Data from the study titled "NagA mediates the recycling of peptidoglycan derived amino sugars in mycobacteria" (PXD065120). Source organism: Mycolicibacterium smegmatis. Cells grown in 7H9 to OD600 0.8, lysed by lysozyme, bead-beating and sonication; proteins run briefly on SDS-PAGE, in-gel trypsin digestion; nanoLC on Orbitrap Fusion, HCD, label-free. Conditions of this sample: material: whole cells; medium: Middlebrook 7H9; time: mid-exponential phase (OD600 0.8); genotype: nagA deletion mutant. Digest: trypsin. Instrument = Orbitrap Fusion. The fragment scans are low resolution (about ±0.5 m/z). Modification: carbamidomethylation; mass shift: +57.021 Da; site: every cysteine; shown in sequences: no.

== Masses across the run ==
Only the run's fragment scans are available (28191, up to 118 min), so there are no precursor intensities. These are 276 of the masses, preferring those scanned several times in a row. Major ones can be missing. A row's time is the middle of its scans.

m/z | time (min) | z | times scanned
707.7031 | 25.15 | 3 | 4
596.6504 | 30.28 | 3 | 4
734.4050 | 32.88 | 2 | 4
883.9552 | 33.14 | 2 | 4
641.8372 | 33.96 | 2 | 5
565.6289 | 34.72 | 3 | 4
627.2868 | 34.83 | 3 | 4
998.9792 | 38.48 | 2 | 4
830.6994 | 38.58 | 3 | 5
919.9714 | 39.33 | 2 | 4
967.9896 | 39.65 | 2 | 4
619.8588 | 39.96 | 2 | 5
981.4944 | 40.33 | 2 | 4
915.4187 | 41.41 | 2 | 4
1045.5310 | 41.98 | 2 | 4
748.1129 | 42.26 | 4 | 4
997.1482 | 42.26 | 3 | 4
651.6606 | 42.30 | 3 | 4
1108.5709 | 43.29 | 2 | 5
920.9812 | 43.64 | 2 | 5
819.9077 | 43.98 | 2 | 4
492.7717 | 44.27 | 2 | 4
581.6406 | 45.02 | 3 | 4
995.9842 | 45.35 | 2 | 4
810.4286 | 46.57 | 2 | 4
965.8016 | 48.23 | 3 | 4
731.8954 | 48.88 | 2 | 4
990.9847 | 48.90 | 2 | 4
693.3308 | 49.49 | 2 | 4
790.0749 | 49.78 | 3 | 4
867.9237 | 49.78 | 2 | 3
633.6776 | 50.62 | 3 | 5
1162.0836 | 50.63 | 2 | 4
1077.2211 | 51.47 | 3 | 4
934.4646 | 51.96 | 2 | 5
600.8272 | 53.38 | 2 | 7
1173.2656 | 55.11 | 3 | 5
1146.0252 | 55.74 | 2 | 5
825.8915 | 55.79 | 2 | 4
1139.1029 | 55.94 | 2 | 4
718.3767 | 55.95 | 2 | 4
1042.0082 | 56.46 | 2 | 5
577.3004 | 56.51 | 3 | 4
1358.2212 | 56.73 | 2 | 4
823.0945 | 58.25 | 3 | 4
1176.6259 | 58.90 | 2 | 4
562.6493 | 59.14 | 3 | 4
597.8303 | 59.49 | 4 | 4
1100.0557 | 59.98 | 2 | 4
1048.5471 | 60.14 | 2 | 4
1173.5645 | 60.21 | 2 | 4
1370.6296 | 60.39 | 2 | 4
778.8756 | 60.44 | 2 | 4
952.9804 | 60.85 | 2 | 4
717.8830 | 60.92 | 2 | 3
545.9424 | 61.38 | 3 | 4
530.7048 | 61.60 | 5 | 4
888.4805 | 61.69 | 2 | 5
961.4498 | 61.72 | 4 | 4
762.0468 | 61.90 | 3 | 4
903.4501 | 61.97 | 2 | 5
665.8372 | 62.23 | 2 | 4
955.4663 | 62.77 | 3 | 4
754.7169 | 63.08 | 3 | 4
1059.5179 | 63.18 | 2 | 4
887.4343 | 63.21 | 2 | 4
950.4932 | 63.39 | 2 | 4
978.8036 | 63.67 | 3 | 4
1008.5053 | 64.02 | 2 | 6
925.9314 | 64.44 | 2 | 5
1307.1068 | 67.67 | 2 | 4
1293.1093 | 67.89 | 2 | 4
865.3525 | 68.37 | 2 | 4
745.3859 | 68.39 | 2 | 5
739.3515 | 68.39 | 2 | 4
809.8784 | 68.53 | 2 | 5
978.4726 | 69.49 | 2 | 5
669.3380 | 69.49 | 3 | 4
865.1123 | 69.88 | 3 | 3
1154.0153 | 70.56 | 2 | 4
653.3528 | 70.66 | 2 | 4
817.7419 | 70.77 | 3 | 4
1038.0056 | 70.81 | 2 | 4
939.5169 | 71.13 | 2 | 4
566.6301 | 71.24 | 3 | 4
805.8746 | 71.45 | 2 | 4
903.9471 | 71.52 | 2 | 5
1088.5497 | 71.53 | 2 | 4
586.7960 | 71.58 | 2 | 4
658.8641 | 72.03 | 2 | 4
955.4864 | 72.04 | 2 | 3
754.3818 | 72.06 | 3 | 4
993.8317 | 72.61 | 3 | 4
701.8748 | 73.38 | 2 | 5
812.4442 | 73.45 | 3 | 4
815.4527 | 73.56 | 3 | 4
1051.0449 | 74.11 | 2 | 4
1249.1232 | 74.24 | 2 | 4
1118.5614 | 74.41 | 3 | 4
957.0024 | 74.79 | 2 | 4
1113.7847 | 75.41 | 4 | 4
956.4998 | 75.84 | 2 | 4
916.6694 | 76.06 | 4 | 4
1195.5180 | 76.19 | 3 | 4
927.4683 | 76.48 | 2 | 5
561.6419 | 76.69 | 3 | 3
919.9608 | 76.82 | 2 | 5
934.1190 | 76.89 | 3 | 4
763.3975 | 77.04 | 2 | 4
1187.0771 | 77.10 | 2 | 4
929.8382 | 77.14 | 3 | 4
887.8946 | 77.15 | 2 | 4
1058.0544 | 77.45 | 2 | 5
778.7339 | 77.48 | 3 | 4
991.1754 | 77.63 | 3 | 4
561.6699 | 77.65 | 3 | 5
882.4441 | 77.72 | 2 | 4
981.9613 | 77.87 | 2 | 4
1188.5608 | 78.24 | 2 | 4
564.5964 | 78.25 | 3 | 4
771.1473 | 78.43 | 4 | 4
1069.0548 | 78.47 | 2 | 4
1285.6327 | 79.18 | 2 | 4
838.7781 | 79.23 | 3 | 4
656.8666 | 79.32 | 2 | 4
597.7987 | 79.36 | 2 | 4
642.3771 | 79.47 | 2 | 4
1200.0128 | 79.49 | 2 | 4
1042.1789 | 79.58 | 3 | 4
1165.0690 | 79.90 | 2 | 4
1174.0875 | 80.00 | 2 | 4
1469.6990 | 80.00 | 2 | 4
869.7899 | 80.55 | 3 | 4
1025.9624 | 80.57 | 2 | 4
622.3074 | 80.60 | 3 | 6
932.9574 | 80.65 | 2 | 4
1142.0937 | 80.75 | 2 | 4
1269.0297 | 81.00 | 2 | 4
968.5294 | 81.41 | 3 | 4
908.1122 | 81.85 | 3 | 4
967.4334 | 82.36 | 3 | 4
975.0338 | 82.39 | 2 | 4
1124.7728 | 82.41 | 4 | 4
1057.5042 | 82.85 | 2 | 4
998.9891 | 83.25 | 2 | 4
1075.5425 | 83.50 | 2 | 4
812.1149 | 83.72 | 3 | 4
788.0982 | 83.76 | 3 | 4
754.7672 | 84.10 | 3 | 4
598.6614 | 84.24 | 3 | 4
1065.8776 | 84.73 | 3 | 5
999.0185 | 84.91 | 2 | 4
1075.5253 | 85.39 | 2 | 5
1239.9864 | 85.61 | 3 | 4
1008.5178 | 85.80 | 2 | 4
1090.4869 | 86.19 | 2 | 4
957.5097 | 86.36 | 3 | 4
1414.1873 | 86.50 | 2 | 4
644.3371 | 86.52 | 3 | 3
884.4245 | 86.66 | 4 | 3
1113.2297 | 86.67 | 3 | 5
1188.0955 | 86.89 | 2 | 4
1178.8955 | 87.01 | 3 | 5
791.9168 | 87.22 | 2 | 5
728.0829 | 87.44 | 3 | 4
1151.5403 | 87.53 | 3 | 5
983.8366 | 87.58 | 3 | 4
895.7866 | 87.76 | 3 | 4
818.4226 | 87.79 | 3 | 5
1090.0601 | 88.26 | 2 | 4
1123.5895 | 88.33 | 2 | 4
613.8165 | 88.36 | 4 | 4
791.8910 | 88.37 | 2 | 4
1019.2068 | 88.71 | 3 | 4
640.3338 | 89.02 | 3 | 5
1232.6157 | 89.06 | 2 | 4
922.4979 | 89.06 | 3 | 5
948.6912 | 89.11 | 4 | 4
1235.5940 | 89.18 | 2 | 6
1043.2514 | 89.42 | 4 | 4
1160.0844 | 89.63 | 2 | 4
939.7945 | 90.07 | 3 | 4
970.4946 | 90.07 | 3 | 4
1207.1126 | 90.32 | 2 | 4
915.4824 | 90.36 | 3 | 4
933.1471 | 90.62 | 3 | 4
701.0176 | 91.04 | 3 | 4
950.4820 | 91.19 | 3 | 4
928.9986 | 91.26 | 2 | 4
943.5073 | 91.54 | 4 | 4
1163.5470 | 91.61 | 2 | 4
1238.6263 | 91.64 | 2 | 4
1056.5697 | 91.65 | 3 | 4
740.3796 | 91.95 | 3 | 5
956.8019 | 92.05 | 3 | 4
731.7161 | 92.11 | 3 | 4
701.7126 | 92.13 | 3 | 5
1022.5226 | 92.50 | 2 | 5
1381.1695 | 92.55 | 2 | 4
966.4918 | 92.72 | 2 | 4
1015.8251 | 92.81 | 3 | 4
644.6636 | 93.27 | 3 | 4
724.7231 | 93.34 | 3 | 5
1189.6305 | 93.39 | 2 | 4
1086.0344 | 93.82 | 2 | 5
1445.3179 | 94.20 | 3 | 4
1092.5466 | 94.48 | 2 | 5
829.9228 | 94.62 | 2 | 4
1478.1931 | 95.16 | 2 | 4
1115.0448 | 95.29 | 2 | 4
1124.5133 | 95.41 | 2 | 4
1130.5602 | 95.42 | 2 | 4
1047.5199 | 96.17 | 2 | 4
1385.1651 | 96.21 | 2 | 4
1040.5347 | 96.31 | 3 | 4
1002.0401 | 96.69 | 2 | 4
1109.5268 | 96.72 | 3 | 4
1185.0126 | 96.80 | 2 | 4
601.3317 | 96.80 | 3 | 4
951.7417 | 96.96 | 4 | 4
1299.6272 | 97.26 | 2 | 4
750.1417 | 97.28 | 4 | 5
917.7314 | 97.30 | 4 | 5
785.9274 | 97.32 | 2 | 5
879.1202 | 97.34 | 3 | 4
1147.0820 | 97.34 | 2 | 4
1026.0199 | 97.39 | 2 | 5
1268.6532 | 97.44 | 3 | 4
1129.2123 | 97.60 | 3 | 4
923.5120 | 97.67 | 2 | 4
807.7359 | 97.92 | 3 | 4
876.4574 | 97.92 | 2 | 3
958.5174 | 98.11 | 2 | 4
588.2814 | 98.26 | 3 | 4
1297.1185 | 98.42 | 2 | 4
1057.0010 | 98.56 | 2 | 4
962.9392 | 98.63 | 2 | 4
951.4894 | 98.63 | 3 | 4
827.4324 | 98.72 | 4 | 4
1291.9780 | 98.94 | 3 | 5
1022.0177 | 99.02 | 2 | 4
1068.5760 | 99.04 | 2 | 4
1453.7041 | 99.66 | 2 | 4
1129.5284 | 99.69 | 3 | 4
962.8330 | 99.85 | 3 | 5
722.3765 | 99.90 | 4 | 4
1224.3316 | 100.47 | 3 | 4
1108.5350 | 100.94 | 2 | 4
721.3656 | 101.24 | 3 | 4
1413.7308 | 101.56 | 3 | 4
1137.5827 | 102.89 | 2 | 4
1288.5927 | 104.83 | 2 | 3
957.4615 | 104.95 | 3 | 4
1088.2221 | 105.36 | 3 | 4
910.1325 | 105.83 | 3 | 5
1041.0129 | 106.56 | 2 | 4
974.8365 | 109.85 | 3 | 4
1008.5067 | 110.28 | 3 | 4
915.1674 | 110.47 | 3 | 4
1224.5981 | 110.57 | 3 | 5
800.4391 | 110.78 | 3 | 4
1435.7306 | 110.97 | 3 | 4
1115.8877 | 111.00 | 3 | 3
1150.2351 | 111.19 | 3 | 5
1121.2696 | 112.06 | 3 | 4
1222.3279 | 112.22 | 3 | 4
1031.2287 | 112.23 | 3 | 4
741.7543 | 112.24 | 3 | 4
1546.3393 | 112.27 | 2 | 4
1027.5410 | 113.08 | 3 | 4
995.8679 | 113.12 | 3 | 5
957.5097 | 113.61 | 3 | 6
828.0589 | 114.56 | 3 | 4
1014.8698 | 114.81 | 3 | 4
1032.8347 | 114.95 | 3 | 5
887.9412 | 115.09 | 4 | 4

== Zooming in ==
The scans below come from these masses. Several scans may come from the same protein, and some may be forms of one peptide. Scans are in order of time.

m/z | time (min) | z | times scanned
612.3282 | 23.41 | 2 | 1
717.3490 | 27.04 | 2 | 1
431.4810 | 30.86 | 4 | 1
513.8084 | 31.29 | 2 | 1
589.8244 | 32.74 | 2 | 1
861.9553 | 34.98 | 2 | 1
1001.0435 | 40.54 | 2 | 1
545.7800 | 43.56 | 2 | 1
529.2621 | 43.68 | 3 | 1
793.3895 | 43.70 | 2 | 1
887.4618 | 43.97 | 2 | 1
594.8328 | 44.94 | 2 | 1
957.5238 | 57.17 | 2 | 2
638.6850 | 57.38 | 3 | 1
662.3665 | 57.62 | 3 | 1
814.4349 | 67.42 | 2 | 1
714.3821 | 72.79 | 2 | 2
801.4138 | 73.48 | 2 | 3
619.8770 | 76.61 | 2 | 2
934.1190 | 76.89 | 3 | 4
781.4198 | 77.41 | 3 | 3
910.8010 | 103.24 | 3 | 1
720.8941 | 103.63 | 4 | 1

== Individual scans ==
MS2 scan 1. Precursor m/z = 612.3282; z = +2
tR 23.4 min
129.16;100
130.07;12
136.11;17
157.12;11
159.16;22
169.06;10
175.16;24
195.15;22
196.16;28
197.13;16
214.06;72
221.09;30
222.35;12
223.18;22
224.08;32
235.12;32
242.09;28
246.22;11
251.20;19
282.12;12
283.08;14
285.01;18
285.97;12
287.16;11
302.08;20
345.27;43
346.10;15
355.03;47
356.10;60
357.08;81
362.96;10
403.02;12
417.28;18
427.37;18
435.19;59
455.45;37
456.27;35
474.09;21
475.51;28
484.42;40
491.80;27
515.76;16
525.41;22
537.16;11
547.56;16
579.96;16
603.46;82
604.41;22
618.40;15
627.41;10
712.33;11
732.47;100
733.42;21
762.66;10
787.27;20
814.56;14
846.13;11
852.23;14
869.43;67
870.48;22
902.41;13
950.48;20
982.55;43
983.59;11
Annotation:
m/z 157.12: y1-H2O
m/z 175.16: y1
m/z 214.06: a2 or y2-H2O
m/z 224.08: b2-H2O
m/z 242.09: b2
m/z 345.27: y3
m/z 355.03: b3
m/z 435.19: y8++
m/z 491.80: y9++
m/z 603.46: p-H2O++
m/z 732.47: y7
m/z 733.42: y7 13C
m/z 869.43: y8
m/z 870.48: y8 13C
m/z 982.55: y9
m/z 983.59: y9 13C
Assignment: QIIHGQSDIGR - 0.99

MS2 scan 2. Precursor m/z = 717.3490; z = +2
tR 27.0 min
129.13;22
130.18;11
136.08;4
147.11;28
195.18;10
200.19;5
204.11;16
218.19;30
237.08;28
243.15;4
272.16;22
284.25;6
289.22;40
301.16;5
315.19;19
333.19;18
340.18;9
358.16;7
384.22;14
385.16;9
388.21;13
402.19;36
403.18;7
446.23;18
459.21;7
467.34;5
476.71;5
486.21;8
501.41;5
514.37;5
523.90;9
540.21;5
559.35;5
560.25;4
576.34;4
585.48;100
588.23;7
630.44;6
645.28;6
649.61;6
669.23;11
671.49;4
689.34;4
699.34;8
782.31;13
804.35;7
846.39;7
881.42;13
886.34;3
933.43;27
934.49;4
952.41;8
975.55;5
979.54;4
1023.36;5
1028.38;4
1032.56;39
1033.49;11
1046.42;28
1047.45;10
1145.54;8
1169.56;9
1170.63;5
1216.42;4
Annotation:
m/z 129.13: y1-H2O
m/z 136.08: imm(Y)
m/z 147.11: y1
m/z 200.19: y2-H2O
m/z 218.19: y2
m/z 237.08: a2
m/z 272.16: y3-NH3
m/z 289.22: y3
m/z 384.22: b3-H2O
m/z 388.21: y4
m/z 402.19: b3
m/z 403.18: b3 13C
m/z 459.21: b4
m/z 501.41: y5
m/z 523.90: b9++
m/z 576.34: y11-H2O++
m/z 585.48: y11++
m/z 588.23: b5
m/z 630.44: y6
m/z 689.34: b6
m/z 804.35: b7
m/z 846.39: y8
m/z 933.43: b8
m/z 934.49: b8 13C
m/z 975.55: y9
m/z 1028.38: b9-H2O
m/z 1032.56: y10
m/z 1033.49: y10 13C
m/z 1046.42: b9
m/z 1047.45: b9 13C
m/z 1145.54: b10
m/z 1169.56: y11
m/z 1170.63: y11 13C
m/z 1216.42: b11
Assignment: TYHGETDELVAAK - 0.99

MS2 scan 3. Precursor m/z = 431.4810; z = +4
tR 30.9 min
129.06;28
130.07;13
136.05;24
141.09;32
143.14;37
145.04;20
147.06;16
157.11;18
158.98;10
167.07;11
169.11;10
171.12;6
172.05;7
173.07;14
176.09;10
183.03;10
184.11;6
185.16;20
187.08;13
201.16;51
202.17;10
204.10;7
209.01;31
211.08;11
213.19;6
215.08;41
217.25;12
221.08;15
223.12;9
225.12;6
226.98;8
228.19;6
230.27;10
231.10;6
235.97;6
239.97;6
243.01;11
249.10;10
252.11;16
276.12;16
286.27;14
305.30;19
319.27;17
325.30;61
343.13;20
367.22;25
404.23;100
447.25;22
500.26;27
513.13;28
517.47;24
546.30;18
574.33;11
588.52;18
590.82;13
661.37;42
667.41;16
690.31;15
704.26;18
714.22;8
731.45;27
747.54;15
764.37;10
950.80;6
Annotation:
m/z 157.11: y1-H2O
m/z 201.16: a2
m/z 211.08: b2-H2O
m/z 367.22: y7++
m/z 517.47: y10++
m/z 546.30: b5
m/z 690.31: b7
Assignment: LDFGIGSGSRPGHPVAR - 0.90

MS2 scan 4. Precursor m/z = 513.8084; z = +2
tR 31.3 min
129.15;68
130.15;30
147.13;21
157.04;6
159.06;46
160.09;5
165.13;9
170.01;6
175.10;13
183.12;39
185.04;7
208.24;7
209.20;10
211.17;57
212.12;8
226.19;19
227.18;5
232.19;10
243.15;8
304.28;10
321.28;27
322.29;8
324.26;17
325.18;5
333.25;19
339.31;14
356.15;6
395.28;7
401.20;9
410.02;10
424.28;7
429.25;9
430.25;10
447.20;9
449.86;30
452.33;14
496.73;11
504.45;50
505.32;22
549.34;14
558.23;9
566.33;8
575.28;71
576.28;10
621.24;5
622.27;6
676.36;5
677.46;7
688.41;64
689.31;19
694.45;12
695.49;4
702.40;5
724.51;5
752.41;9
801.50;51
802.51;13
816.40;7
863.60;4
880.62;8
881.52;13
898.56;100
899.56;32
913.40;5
Annotation:
m/z 129.15: y1-H2O
m/z 147.13: y1
m/z 159.06: imm(W)
m/z 208.24: b2-H2O
m/z 209.20: b2-NH3
m/z 226.19: b2
m/z 321.28: b3-H2O
m/z 333.25: y2
m/z 339.31: b3
m/z 401.20: y7++
m/z 424.28: a4
m/z 429.25: y3-H2O
m/z 430.25: y3-NH3
m/z 447.20: y3
m/z 449.86: y8++
m/z 452.33: b4
m/z 575.28: y5
m/z 576.28: y5 13C
m/z 676.36: b7-H2O
m/z 677.46: b7-NH3
m/z 688.41: y6
m/z 689.31: y6 13C
m/z 694.45: b7
m/z 695.49: b7 13C
m/z 801.50: y7
m/z 802.51: y7 13C
m/z 863.60: b8-NH3
m/z 880.62: b8
m/z 881.52: y8-NH3
m/z 898.56: y8
m/z 899.56: y8 13C
Assignment: KPLIAGNWK - 0.99

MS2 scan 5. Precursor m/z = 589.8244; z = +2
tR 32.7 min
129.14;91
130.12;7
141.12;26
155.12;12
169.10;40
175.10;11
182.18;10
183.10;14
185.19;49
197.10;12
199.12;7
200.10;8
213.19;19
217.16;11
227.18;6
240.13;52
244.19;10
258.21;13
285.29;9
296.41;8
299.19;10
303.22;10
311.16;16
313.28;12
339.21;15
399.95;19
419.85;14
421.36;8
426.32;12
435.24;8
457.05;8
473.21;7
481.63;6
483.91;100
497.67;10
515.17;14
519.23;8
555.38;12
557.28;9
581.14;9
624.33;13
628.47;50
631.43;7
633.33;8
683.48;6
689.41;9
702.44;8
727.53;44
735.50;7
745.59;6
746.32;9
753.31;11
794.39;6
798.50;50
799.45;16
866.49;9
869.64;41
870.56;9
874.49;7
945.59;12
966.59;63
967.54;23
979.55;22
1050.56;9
Annotation:
m/z 182.18: b2-H2O
m/z 183.10: b2-NH3
m/z 200.10: b2
m/z 217.16: y2-NH3
m/z 285.29: a3
m/z 296.41: b3-NH3
m/z 313.28: b3
m/z 426.32: b4
m/z 473.21: b8++
m/z 555.38: b5
m/z 581.14: p-H2O++
m/z 624.33: y5
m/z 683.48: b6
m/z 735.50: y6-H2O
m/z 753.31: y6
m/z 866.49: y7
m/z 945.59: b8
m/z 979.55: y8
m/z 1050.56: y9
Assignment: KALLEKFDQS - 0.90

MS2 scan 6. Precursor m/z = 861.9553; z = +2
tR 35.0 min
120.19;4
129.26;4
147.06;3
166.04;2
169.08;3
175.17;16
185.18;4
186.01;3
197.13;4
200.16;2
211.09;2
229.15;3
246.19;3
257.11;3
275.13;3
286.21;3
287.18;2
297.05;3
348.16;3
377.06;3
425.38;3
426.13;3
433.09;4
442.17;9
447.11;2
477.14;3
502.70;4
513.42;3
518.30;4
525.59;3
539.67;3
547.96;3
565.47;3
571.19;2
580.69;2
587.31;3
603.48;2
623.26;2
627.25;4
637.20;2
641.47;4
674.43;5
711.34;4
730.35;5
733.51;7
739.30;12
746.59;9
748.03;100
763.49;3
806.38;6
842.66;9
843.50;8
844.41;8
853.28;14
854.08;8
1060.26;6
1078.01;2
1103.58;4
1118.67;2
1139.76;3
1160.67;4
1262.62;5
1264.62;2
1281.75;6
Annotation:
m/z 120.19: imm(F)
m/z 175.17: y1
m/z 211.09: b2-H2O
m/z 246.19: y2
m/z 348.16: a3
m/z 425.38: y4-NH3
m/z 442.17: y4
m/z 518.30: a5
m/z 603.48: b6
m/z 674.43: y14++
m/z 733.51: y7
m/z 739.30: b15++ or y15-H2O++
m/z 748.03: y15++
m/z 853.28: p-H2O++
m/z 1103.58: y11-NH3
m/z 1160.67: y12-NH3
m/z 1264.62: b13-NH3
m/z 1281.75: b13
Assignment: LDFGIGSGSRPGHPVAR - 0.99

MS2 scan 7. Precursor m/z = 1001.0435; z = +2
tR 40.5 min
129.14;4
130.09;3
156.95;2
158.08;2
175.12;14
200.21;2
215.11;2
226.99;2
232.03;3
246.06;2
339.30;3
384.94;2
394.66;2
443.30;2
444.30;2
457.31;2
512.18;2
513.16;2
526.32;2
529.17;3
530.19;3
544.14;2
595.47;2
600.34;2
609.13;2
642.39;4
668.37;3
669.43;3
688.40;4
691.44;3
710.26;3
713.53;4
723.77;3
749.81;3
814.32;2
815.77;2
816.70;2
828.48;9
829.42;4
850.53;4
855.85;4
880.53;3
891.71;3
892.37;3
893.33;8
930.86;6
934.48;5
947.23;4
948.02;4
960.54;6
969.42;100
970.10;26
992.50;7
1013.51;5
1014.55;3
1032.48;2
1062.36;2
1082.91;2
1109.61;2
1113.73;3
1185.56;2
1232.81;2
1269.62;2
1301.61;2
Annotation:
m/z 175.12: y1
m/z 200.21: a2
m/z 529.17: y4
m/z 600.34: y5
m/z 669.43: b6
m/z 713.53: y6
Assignment: VKAQEIM[Oxidation]TELEIAPTRR - 0.90

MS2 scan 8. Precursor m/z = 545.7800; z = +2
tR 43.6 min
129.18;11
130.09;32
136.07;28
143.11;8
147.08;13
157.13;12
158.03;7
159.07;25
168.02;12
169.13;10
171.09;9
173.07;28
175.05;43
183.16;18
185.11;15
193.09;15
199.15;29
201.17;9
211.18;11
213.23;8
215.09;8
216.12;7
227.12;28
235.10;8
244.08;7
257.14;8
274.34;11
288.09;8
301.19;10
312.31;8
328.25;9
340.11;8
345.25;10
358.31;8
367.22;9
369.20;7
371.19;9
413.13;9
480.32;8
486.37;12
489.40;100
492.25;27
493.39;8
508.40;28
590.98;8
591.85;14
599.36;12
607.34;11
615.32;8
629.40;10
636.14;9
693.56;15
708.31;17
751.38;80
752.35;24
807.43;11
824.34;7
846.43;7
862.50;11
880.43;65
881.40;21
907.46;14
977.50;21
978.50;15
Annotation:
m/z 157.13: y1-H2O
m/z 175.05: y1
m/z 183.16: a2
m/z 193.09: b2-H2O
m/z 211.18: b2
m/z 257.14: y2-NH3
m/z 274.34: y2
m/z 312.31: a3
m/z 328.25: y3-NH3
m/z 340.11: b3
m/z 345.25: y3
m/z 369.20: a4
m/z 489.40: y9++
m/z 492.25: y4
m/z 493.39: y4 13C
m/z 599.36: b6
m/z 607.34: y5
m/z 751.38: y7
m/z 752.35: y7 13C
m/z 880.43: y8
m/z 881.40: y8 13C
m/z 977.50: y9
m/z 978.50: y9 13C
Assignment: LPEGSDFAVR - 0.99

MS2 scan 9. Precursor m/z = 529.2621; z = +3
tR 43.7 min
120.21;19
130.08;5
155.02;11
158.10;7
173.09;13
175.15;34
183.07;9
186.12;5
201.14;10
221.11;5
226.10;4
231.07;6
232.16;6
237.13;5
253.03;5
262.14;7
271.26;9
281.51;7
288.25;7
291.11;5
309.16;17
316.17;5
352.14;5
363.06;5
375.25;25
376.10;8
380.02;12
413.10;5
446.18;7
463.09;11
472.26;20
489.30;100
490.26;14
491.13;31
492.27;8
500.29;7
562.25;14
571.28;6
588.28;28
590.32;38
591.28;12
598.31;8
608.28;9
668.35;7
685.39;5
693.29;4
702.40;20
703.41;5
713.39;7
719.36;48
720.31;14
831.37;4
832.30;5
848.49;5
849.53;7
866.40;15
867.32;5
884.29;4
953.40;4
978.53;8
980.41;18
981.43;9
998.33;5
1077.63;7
Annotation:
m/z 120.21: imm(F)
m/z 158.10: y1-NH3
m/z 173.09: a2
m/z 175.15: y1
m/z 183.07: b2-H2O
m/z 201.14: b2
m/z 271.26: y2-NH3
m/z 288.25: y2
m/z 375.25: y3
m/z 376.10: y3 13C
m/z 472.26: y4-NH3
m/z 489.30: y4
m/z 490.26: y4 13C
m/z 588.28: y5
m/z 590.32: b6-H2O
m/z 608.28: b6
m/z 685.39: y6-NH3
m/z 693.29: y12++
m/z 702.40: y6
m/z 703.41: y6 13C
m/z 719.36: b7-H2O
m/z 720.31: b7-H2O 13C
m/z 849.53: y7
m/z 866.40: b8-H2O
m/z 867.32: b8-H2O 13C
m/z 884.29: b8
m/z 978.53: y8
m/z 980.41: b9-H2O
m/z 981.43: b9-H2O 13C
m/z 998.33: b9
m/z 1077.63: y9
Assignment: EAGNHVEFNVNSLR - 0.99

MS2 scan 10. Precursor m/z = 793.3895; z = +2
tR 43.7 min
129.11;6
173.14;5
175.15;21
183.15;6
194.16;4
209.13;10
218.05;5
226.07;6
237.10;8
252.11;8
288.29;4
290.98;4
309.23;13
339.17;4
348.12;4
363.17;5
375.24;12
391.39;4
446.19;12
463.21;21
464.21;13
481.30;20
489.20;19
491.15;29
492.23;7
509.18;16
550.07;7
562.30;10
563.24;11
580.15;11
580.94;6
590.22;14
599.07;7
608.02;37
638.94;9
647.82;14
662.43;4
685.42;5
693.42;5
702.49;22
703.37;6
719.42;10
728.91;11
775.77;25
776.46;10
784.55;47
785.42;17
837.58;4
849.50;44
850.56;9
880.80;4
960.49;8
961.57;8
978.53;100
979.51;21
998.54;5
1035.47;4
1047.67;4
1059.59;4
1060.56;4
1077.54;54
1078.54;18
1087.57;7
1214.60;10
The same neutral mass as scan 9, in a different charge state and at about the same time. Recurring here: scan 9's y2, y3, y4, y6, y7, y8, y9 and y12++.
Annotation:
m/z 173.14: a2
m/z 175.15: y1
m/z 183.15: b2-H2O
m/z 288.29: y2
m/z 375.24: y3
m/z 489.20: y4
m/z 491.15: b5-H2O
m/z 509.18: b5
m/z 590.22: b6-H2O
m/z 608.02: y10++
m/z 685.42: y6-NH3
m/z 693.42: y12++
m/z 702.49: y6
m/z 703.37: y6 13C
m/z 728.91: y13++
m/z 784.55: p-H2O++
m/z 849.50: y7
m/z 850.56: y7 13C
m/z 960.49: y8-H2O
m/z 978.53: y8
m/z 979.51: y8 13C
m/z 998.54: b9
m/z 1059.59: y9-H2O
m/z 1060.56: y9-NH3
m/z 1077.54: y9
m/z 1078.54: y9 13C
m/z 1214.60: y10
Assignment: EAGNHVEFNVNSLR - 0.99

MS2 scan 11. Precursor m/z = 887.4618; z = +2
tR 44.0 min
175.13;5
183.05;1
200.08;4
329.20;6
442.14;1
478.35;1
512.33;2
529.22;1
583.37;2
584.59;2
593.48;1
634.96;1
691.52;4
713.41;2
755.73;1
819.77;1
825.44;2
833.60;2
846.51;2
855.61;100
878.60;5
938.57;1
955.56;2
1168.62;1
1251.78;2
Annotation:
m/z 175.13: y1
m/z 183.05: b2-NH3
m/z 200.08: b2
m/z 329.20: b3
m/z 512.33: y4-NH3
m/z 583.37: y5-NH3
m/z 713.41: y6
m/z 878.60: p-H2O++
Assignment: AQEIM[Oxidation]TELEIAPTRR - 0.99

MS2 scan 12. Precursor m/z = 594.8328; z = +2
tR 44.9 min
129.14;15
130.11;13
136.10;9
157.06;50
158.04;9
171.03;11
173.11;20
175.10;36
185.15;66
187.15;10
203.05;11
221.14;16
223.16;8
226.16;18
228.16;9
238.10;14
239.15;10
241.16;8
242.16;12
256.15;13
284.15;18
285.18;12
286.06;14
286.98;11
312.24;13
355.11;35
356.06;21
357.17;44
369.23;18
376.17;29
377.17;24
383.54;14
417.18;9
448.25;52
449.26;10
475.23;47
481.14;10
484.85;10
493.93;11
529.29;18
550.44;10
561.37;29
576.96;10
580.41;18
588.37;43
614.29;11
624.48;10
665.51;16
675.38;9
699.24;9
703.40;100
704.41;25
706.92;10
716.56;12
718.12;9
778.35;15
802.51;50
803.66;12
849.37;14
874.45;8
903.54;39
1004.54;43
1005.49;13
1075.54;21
Annotation:
m/z 157.06: a2
m/z 175.10: y1
m/z 185.15: b2
m/z 369.23: b4-H2O
m/z 376.17: y4
m/z 475.23: y5
m/z 588.37: y6
m/z 703.40: y7
m/z 704.41: y7 13C
m/z 802.51: y8
m/z 803.66: y8 13C
m/z 903.54: y9
m/z 1004.54: y10
m/z 1005.49: y10 13C
m/z 1075.54: y11
Assignment: IATTVDIVSGGR - 0.99

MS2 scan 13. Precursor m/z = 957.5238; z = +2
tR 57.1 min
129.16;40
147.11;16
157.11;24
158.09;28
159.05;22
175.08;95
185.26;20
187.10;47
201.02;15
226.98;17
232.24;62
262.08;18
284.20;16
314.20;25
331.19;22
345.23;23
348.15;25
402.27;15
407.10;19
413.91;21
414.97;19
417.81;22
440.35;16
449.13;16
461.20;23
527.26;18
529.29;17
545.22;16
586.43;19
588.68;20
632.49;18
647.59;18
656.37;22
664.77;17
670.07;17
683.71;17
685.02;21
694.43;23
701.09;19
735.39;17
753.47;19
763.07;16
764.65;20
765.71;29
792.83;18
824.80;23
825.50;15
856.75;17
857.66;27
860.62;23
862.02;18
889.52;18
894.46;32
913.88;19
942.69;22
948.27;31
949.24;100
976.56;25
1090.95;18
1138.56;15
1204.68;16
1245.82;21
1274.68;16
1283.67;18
Annotation:
m/z 157.11: a2 or y1-H2O
m/z 158.09: y1-NH3
m/z 175.08: y1
m/z 185.26: b2
m/z 314.20: y3-NH3
m/z 331.19: y3
m/z 402.27: y4
m/z 527.26: b5
m/z 586.43: y6
m/z 694.43: b7-NH3 or y14++
m/z 825.50: b8
m/z 889.52: y9
m/z 948.27: p-H2O++
m/z 976.56: y10
m/z 1274.68: y13
Assignment: AIRGELANLSSSEIAAGVR - 0.99

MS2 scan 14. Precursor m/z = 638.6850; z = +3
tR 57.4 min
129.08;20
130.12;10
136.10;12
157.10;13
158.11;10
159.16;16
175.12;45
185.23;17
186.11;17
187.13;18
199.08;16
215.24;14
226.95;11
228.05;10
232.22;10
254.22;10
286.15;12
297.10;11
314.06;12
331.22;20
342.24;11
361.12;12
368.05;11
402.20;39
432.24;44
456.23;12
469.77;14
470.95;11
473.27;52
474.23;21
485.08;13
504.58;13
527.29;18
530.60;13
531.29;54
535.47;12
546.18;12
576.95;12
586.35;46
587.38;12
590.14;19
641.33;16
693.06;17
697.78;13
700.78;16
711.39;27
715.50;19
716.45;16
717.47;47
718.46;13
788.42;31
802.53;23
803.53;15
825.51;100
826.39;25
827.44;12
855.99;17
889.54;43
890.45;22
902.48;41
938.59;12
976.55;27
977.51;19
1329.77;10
Same neutral mass as scan 13, at another charge and at about the same time. The peaks in common include that scan's b5, b8, y1, y3, y4, y6, y9 and y10.
Annotation:
m/z 157.10: a2 or y1-H2O
m/z 175.12: y1
m/z 185.23: b2
m/z 331.22: y3
m/z 402.20: y4
m/z 456.23: y5-NH3
m/z 469.77: b9++
m/z 473.27: y5
m/z 474.23: y5 13C
m/z 527.29: b5
m/z 586.35: y6
m/z 587.38: y6 13C
m/z 711.39: b7
m/z 715.50: y7
m/z 802.53: y8
m/z 803.53: y8 13C
m/z 825.51: b8
m/z 826.39: b8 13C
m/z 889.54: y9
m/z 890.45: y9 13C
m/z 938.59: b9
m/z 976.55: y10
m/z 977.51: y10 13C
Assignment: AIRGELANLSSSEIAAGVR - 0.99

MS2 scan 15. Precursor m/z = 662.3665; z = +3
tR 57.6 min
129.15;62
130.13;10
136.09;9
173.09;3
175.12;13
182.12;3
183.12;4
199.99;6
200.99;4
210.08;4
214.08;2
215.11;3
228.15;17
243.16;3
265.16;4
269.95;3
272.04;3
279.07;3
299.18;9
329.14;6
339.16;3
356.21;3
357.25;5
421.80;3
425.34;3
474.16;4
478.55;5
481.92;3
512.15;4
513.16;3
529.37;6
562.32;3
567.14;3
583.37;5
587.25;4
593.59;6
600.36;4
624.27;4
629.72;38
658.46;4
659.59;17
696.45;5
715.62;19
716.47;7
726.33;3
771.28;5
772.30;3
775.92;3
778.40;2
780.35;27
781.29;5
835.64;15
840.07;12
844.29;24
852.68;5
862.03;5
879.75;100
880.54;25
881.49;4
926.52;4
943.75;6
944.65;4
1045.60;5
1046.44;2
Relative to scan 7, the neutral mass is about 15.99 Da lighter. Shared peaks include that scan's y1, y4 and y5.
Annotation:
m/z 175.12: y1
m/z 228.15: b2
m/z 299.18: b3
m/z 529.37: y4
m/z 583.37: y5-NH3
m/z 600.36: y5
m/z 629.72: y16+++
m/z 696.45: y6-NH3
m/z 715.62: y12++
m/z 780.35: y13++
m/z 844.29: y14++
m/z 879.75: y15++
m/z 943.75: y16++
Assignment: VKAQEIMTELEIAPTRR - 0.99

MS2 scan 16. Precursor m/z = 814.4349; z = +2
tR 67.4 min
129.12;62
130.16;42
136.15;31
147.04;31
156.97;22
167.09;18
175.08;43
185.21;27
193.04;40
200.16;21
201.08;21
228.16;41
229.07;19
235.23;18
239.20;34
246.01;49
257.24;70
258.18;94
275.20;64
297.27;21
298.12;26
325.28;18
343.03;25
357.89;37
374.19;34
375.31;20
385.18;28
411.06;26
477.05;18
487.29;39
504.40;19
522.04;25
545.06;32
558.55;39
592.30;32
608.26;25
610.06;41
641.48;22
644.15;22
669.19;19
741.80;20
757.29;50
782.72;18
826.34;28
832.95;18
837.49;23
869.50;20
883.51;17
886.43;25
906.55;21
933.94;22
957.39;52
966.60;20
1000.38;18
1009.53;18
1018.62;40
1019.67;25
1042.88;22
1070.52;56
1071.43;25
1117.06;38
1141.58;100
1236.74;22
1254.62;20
Annotation:
m/z 129.12: y1-H2O
m/z 147.04: y1
m/z 246.01: b2
m/z 275.20: y2
m/z 374.19: y3
m/z 487.29: y4
m/z 592.30: b5-H2O
m/z 757.29: b6
m/z 886.43: b7
m/z 957.39: b8
m/z 1018.62: y9
m/z 1019.67: y9 13C
m/z 1070.52: b9
m/z 1071.43: b9 13C
m/z 1141.58: b10
m/z 1254.62: b11
Assignment: MNLNHFEAIALVQK - 0.99

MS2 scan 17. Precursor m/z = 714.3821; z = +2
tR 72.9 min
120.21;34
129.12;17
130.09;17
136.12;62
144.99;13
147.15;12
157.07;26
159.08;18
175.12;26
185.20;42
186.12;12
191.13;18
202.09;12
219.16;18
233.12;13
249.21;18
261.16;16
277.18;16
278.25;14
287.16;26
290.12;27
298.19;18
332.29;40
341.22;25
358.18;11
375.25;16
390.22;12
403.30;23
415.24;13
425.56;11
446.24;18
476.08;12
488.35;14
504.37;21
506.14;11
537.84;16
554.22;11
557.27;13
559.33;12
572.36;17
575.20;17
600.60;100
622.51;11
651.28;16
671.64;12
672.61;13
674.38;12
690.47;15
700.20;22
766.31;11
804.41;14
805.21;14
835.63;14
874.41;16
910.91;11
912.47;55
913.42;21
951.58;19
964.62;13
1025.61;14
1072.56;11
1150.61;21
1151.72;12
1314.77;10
Annotation:
m/z 120.21: imm(F)
m/z 129.12: y1-H2O
m/z 136.12: imm(Y)
m/z 147.15: y1
m/z 185.20: b2
m/z 332.29: b3
m/z 375.25: a4
m/z 403.30: b4
m/z 488.35: a5
m/z 572.36: y4
m/z 622.51: y10++
m/z 912.47: y7
m/z 913.42: y7 13C
m/z 1025.61: y8
m/z 1314.77: y11
Assignment: IAFALPDKYFDK - 0.99

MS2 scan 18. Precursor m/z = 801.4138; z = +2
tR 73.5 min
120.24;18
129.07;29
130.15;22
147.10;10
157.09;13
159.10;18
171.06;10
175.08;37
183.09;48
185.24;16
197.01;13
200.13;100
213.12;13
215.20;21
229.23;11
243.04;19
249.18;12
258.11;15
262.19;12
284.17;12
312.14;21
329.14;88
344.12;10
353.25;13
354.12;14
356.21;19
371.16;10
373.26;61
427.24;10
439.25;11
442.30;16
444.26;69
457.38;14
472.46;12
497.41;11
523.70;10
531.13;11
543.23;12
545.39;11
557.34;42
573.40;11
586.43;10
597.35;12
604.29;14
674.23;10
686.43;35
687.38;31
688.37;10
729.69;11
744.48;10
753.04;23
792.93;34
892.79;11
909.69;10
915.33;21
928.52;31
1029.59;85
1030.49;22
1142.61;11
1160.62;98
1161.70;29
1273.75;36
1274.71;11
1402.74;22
Relative to scan 11, the neutral mass is about 172.10 Da lighter. The peaks in common include that scan's b2, b3 and y1.
Annotation:
m/z 157.09: y1-H2O
m/z 175.08: y1
m/z 183.09: b2-NH3
m/z 200.13: b2
m/z 258.11: y2-H2O
m/z 312.14: b3-NH3
m/z 329.14: b3
m/z 356.21: y3-NH3
m/z 373.26: y3
m/z 427.24: y4-NH3
m/z 442.30: b4
m/z 444.26: y4
m/z 545.39: a5
m/z 557.34: y5
m/z 573.40: b5
m/z 674.23: b6
m/z 686.43: y6
m/z 928.52: y8
m/z 1029.59: y9
m/z 1030.49: y9 13C
m/z 1142.61: y10-H2O
m/z 1160.62: y10
m/z 1161.70: y10 13C
m/z 1273.75: y11
m/z 1274.71: y11 13C
m/z 1402.74: y12
Assignment: AQEIMTELEIAPTR - 0.99

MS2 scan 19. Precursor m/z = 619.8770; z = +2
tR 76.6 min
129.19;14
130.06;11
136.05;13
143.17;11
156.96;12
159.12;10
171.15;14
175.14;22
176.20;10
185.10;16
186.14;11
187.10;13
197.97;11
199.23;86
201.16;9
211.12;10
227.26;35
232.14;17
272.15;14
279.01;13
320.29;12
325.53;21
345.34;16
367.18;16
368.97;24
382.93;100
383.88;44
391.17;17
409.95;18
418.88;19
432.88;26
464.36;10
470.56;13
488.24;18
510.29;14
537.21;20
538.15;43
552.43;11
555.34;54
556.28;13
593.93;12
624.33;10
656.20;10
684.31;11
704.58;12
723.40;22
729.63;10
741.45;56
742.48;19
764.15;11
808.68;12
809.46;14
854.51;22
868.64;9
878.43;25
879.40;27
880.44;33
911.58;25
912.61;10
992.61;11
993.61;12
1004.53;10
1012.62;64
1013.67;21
Annotation:
m/z 175.14: y1
m/z 199.23: a2
m/z 227.26: b2
m/z 232.14: y2
m/z 345.34: y3
m/z 367.18: b4-H2O
m/z 555.34: y5 or b6
m/z 684.31: y6 or b7
m/z 723.40: y7-H2O
m/z 741.45: y7
m/z 742.48: y7 13C
m/z 854.51: y8
m/z 911.58: y9
m/z 912.61: y9 13C
m/z 1012.62: y10
m/z 1013.67: y10 13C
Assignment: LITGIGEPLLGR - 0.99

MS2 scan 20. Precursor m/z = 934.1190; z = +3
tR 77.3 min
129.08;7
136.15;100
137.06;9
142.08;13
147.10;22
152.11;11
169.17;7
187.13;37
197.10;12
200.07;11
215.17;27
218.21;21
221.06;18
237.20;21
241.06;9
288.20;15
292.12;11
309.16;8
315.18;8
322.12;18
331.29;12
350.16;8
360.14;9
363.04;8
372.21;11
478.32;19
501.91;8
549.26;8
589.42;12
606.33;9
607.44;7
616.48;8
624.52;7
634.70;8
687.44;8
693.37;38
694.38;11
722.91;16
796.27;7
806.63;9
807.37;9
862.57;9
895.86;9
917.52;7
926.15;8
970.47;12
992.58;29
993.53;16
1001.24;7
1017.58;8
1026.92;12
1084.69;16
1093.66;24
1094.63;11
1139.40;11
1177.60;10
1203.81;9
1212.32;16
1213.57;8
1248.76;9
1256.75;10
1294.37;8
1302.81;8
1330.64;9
Annotation:
m/z 129.08: y1-H2O
m/z 136.15: imm(Y)
m/z 147.10: y1
m/z 187.13: a2
m/z 200.07: y2-H2O
m/z 215.17: b2
m/z 218.21: y2
m/z 331.29: y3
m/z 350.16: a3
m/z 360.14: b3-H2O
m/z 478.32: y4
m/z 549.26: y5
m/z 589.42: y6-NH3
m/z 606.33: y6 or a6
m/z 616.48: b6-H2O
m/z 693.37: y7
m/z 694.38: y7 13C
m/z 806.63: y8
m/z 862.57: y17++ or b8
m/z 992.58: y10
m/z 993.53: y10 13C
m/z 1017.58: y20-H2O++
m/z 1026.92: y20++
m/z 1093.66: y11
m/z 1094.63: y11 13C
m/z 1212.32: y24++
m/z 1256.75: y12
Assignment: LTYGAQDLSQHDSGAYTGEISGAFLAK - 0.99

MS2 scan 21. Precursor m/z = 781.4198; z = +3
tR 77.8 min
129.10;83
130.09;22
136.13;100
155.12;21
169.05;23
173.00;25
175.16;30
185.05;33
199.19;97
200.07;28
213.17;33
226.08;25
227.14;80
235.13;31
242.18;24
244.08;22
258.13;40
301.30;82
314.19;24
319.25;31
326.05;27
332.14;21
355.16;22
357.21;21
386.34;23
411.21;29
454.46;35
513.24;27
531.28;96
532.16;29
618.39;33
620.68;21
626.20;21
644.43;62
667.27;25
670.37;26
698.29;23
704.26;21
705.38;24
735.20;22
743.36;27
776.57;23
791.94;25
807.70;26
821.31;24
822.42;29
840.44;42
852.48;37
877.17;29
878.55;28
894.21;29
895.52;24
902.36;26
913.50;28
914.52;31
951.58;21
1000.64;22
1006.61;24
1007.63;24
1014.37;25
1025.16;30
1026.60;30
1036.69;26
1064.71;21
Annotation:
m/z 129.10: y1-H2O
m/z 199.19: a2
m/z 227.14: b2
m/z 319.25: y3
m/z 454.46: b4
m/z 531.28: y5
m/z 532.16: y5 13C
m/z 644.43: y6
m/z 743.36: y7 or y15-H2O++
m/z 852.48: y17++
m/z 913.50: y9
m/z 1000.64: y10
Assignment: ILVQANEAETTTASGLVIPDTAK - 0.90

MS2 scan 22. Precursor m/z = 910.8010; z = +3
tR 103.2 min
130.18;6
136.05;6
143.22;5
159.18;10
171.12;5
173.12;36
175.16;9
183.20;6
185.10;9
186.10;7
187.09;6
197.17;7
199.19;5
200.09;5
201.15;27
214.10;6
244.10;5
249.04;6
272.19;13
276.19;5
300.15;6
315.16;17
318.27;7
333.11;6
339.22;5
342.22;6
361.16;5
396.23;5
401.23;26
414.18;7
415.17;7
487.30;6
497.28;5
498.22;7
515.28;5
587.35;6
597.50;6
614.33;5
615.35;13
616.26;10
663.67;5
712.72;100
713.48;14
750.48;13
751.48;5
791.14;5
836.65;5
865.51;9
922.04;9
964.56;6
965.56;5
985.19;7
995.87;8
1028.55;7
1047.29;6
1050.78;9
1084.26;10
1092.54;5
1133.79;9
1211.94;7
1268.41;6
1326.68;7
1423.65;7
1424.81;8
Annotation:
m/z 136.05: imm(Y)
m/z 173.12: a2
m/z 175.16: y1
m/z 183.20: b2-H2O
m/z 201.15: b2
m/z 244.10: a3
m/z 272.19: b3
m/z 401.23: b4 or y3
m/z 487.30: a5
m/z 497.28: b5-H2O
m/z 498.22: b5-NH3
m/z 515.28: b5
m/z 587.35: y5
m/z 614.33: b6
m/z 615.35: y10++
m/z 712.72: y12++
m/z 750.48: y6
m/z 836.65: y14++
m/z 865.51: y7
m/z 964.56: y8
m/z 1050.78: y18-NH3++
m/z 1092.54: y9
m/z 1326.68: y11
m/z 1423.65: y12
m/z 1424.81: y12 13C
Assignment: SLAENVQFGIFTPPHQVDYADLLR - 0.99

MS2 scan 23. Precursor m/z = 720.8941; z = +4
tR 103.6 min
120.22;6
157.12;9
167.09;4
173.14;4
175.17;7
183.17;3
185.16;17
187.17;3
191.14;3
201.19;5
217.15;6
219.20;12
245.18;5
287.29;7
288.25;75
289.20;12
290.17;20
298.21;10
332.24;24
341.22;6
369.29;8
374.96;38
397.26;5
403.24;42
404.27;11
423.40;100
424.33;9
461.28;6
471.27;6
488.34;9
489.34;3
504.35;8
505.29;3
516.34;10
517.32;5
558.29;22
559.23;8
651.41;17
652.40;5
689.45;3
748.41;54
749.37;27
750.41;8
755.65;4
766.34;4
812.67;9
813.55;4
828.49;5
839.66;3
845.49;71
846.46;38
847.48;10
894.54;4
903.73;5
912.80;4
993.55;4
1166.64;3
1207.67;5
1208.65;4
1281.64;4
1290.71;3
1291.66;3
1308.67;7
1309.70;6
Annotation:
m/z 120.22: imm(F)
m/z 157.12: a2 or y1-H2O
m/z 175.17: y1
m/z 185.16: b2
m/z 288.25: y2
m/z 332.24: b3
m/z 374.96: y6++
m/z 403.24: y3 or b4
m/z 423.40: y7++
m/z 488.34: a5
m/z 504.35: y4
m/z 505.29: y4 13C
m/z 516.34: b5
m/z 651.41: y5
m/z 652.40: y5 13C
m/z 748.41: y6
m/z 749.37: y6 13C
m/z 812.67: b14++
m/z 845.49: y7
m/z 846.46: y7 13C
m/z 1166.64: b10
m/z 1281.64: b11
Assignment: IAFALPDKYFDKVDVTVIPPFTDLR - 0.99

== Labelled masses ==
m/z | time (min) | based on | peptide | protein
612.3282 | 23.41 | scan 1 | QIIHGQSDIGR | Probable adenylyltransferase/sulfurtransferase MoeZ (A0QTR5)
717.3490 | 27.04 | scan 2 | TYHGETDELVAAK | tpiA
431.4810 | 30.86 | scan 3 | LDFGIGSGSRPGHPVAR | Luciferase-like protein (I7FXG3)
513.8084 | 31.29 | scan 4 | KPLIAGNWK | tpiA
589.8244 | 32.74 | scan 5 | KALLEKFDQS | mIHF
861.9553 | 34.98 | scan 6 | LDFGIGSGSRPGHPVAR | Luciferase-like protein (I7FXG3)
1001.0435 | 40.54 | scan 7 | VKAQEIM[Oxidation]TELEIAPTRR | mIHF
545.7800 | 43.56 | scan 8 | LPEGSDFAVR | Thioesterase (I7G3W4)
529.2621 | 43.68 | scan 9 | EAGNHVEFNVNSLR | tpiA
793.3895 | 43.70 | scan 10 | EAGNHVEFNVNSLR | tpiA
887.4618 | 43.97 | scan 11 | AQEIM[Oxidation]TELEIAPTRR | mIHF
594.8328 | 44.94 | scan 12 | IATTVDIVSGGR | Luciferase-like protein (I7FXG3)
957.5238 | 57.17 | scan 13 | AIRGELANLSSSEIAAGVR | tpiA
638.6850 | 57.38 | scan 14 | AIRGELANLSSSEIAAGVR | tpiA
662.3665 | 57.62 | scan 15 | VKAQEIMTELEIAPTRR | mIHF
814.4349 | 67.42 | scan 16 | MNLNHFEAIALVQK | tpiA
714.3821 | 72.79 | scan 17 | IAFALPDKYFDK | tpiA
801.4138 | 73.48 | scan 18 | AQEIMTELEIAPTR | mIHF
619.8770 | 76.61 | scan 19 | LITGIGEPLLGR | Probable adenylyltransferase/sulfurtransferase MoeZ (A0QTR5)
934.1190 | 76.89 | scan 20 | LTYGAQDLSQHDSGAYTGEISGAFLAK | tpiA
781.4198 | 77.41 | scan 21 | ILVQANEAETTTASGLVIPDTAK | groES
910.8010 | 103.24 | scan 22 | SLAENVQFGIFTPPHQVDYADLLR | Luciferase-like protein (I7FXG3)
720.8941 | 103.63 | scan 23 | IAFALPDKYFDKVDVTVIPPFTDLR | tpiA

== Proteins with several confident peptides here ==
- Scans 1 and 19: 2 peptides of Probable adenylyltransferase/sulfurtransferase MoeZ (MSMEG_1937, A0QTR5). These scans cover residues 89-99 and 231-242 of its 396 residues.
- Scans 2, 4, 9, 10, 13, 14, 16, 17, 20 and 23: 8 peptides of Triosephosphate isomerase (tpiA, A0QWW4). These scans cover residues 4-51, 64-90, 105-117, 140-153 and 194-212 of its 261 residues.
- Scans 3, 6, 12 and 22: 3 peptides of Luciferase-like protein (MSMEI_0997, I7FXG3). These scans cover residues 7-30 and 98-126 of its 297 residues.
- Scans 5, 7, 11, 15 and 18: 4 peptides of Integration host factor (mIHF, A0QWS8). These scans cover residues 70-86 and 96-105 of its 105 residues.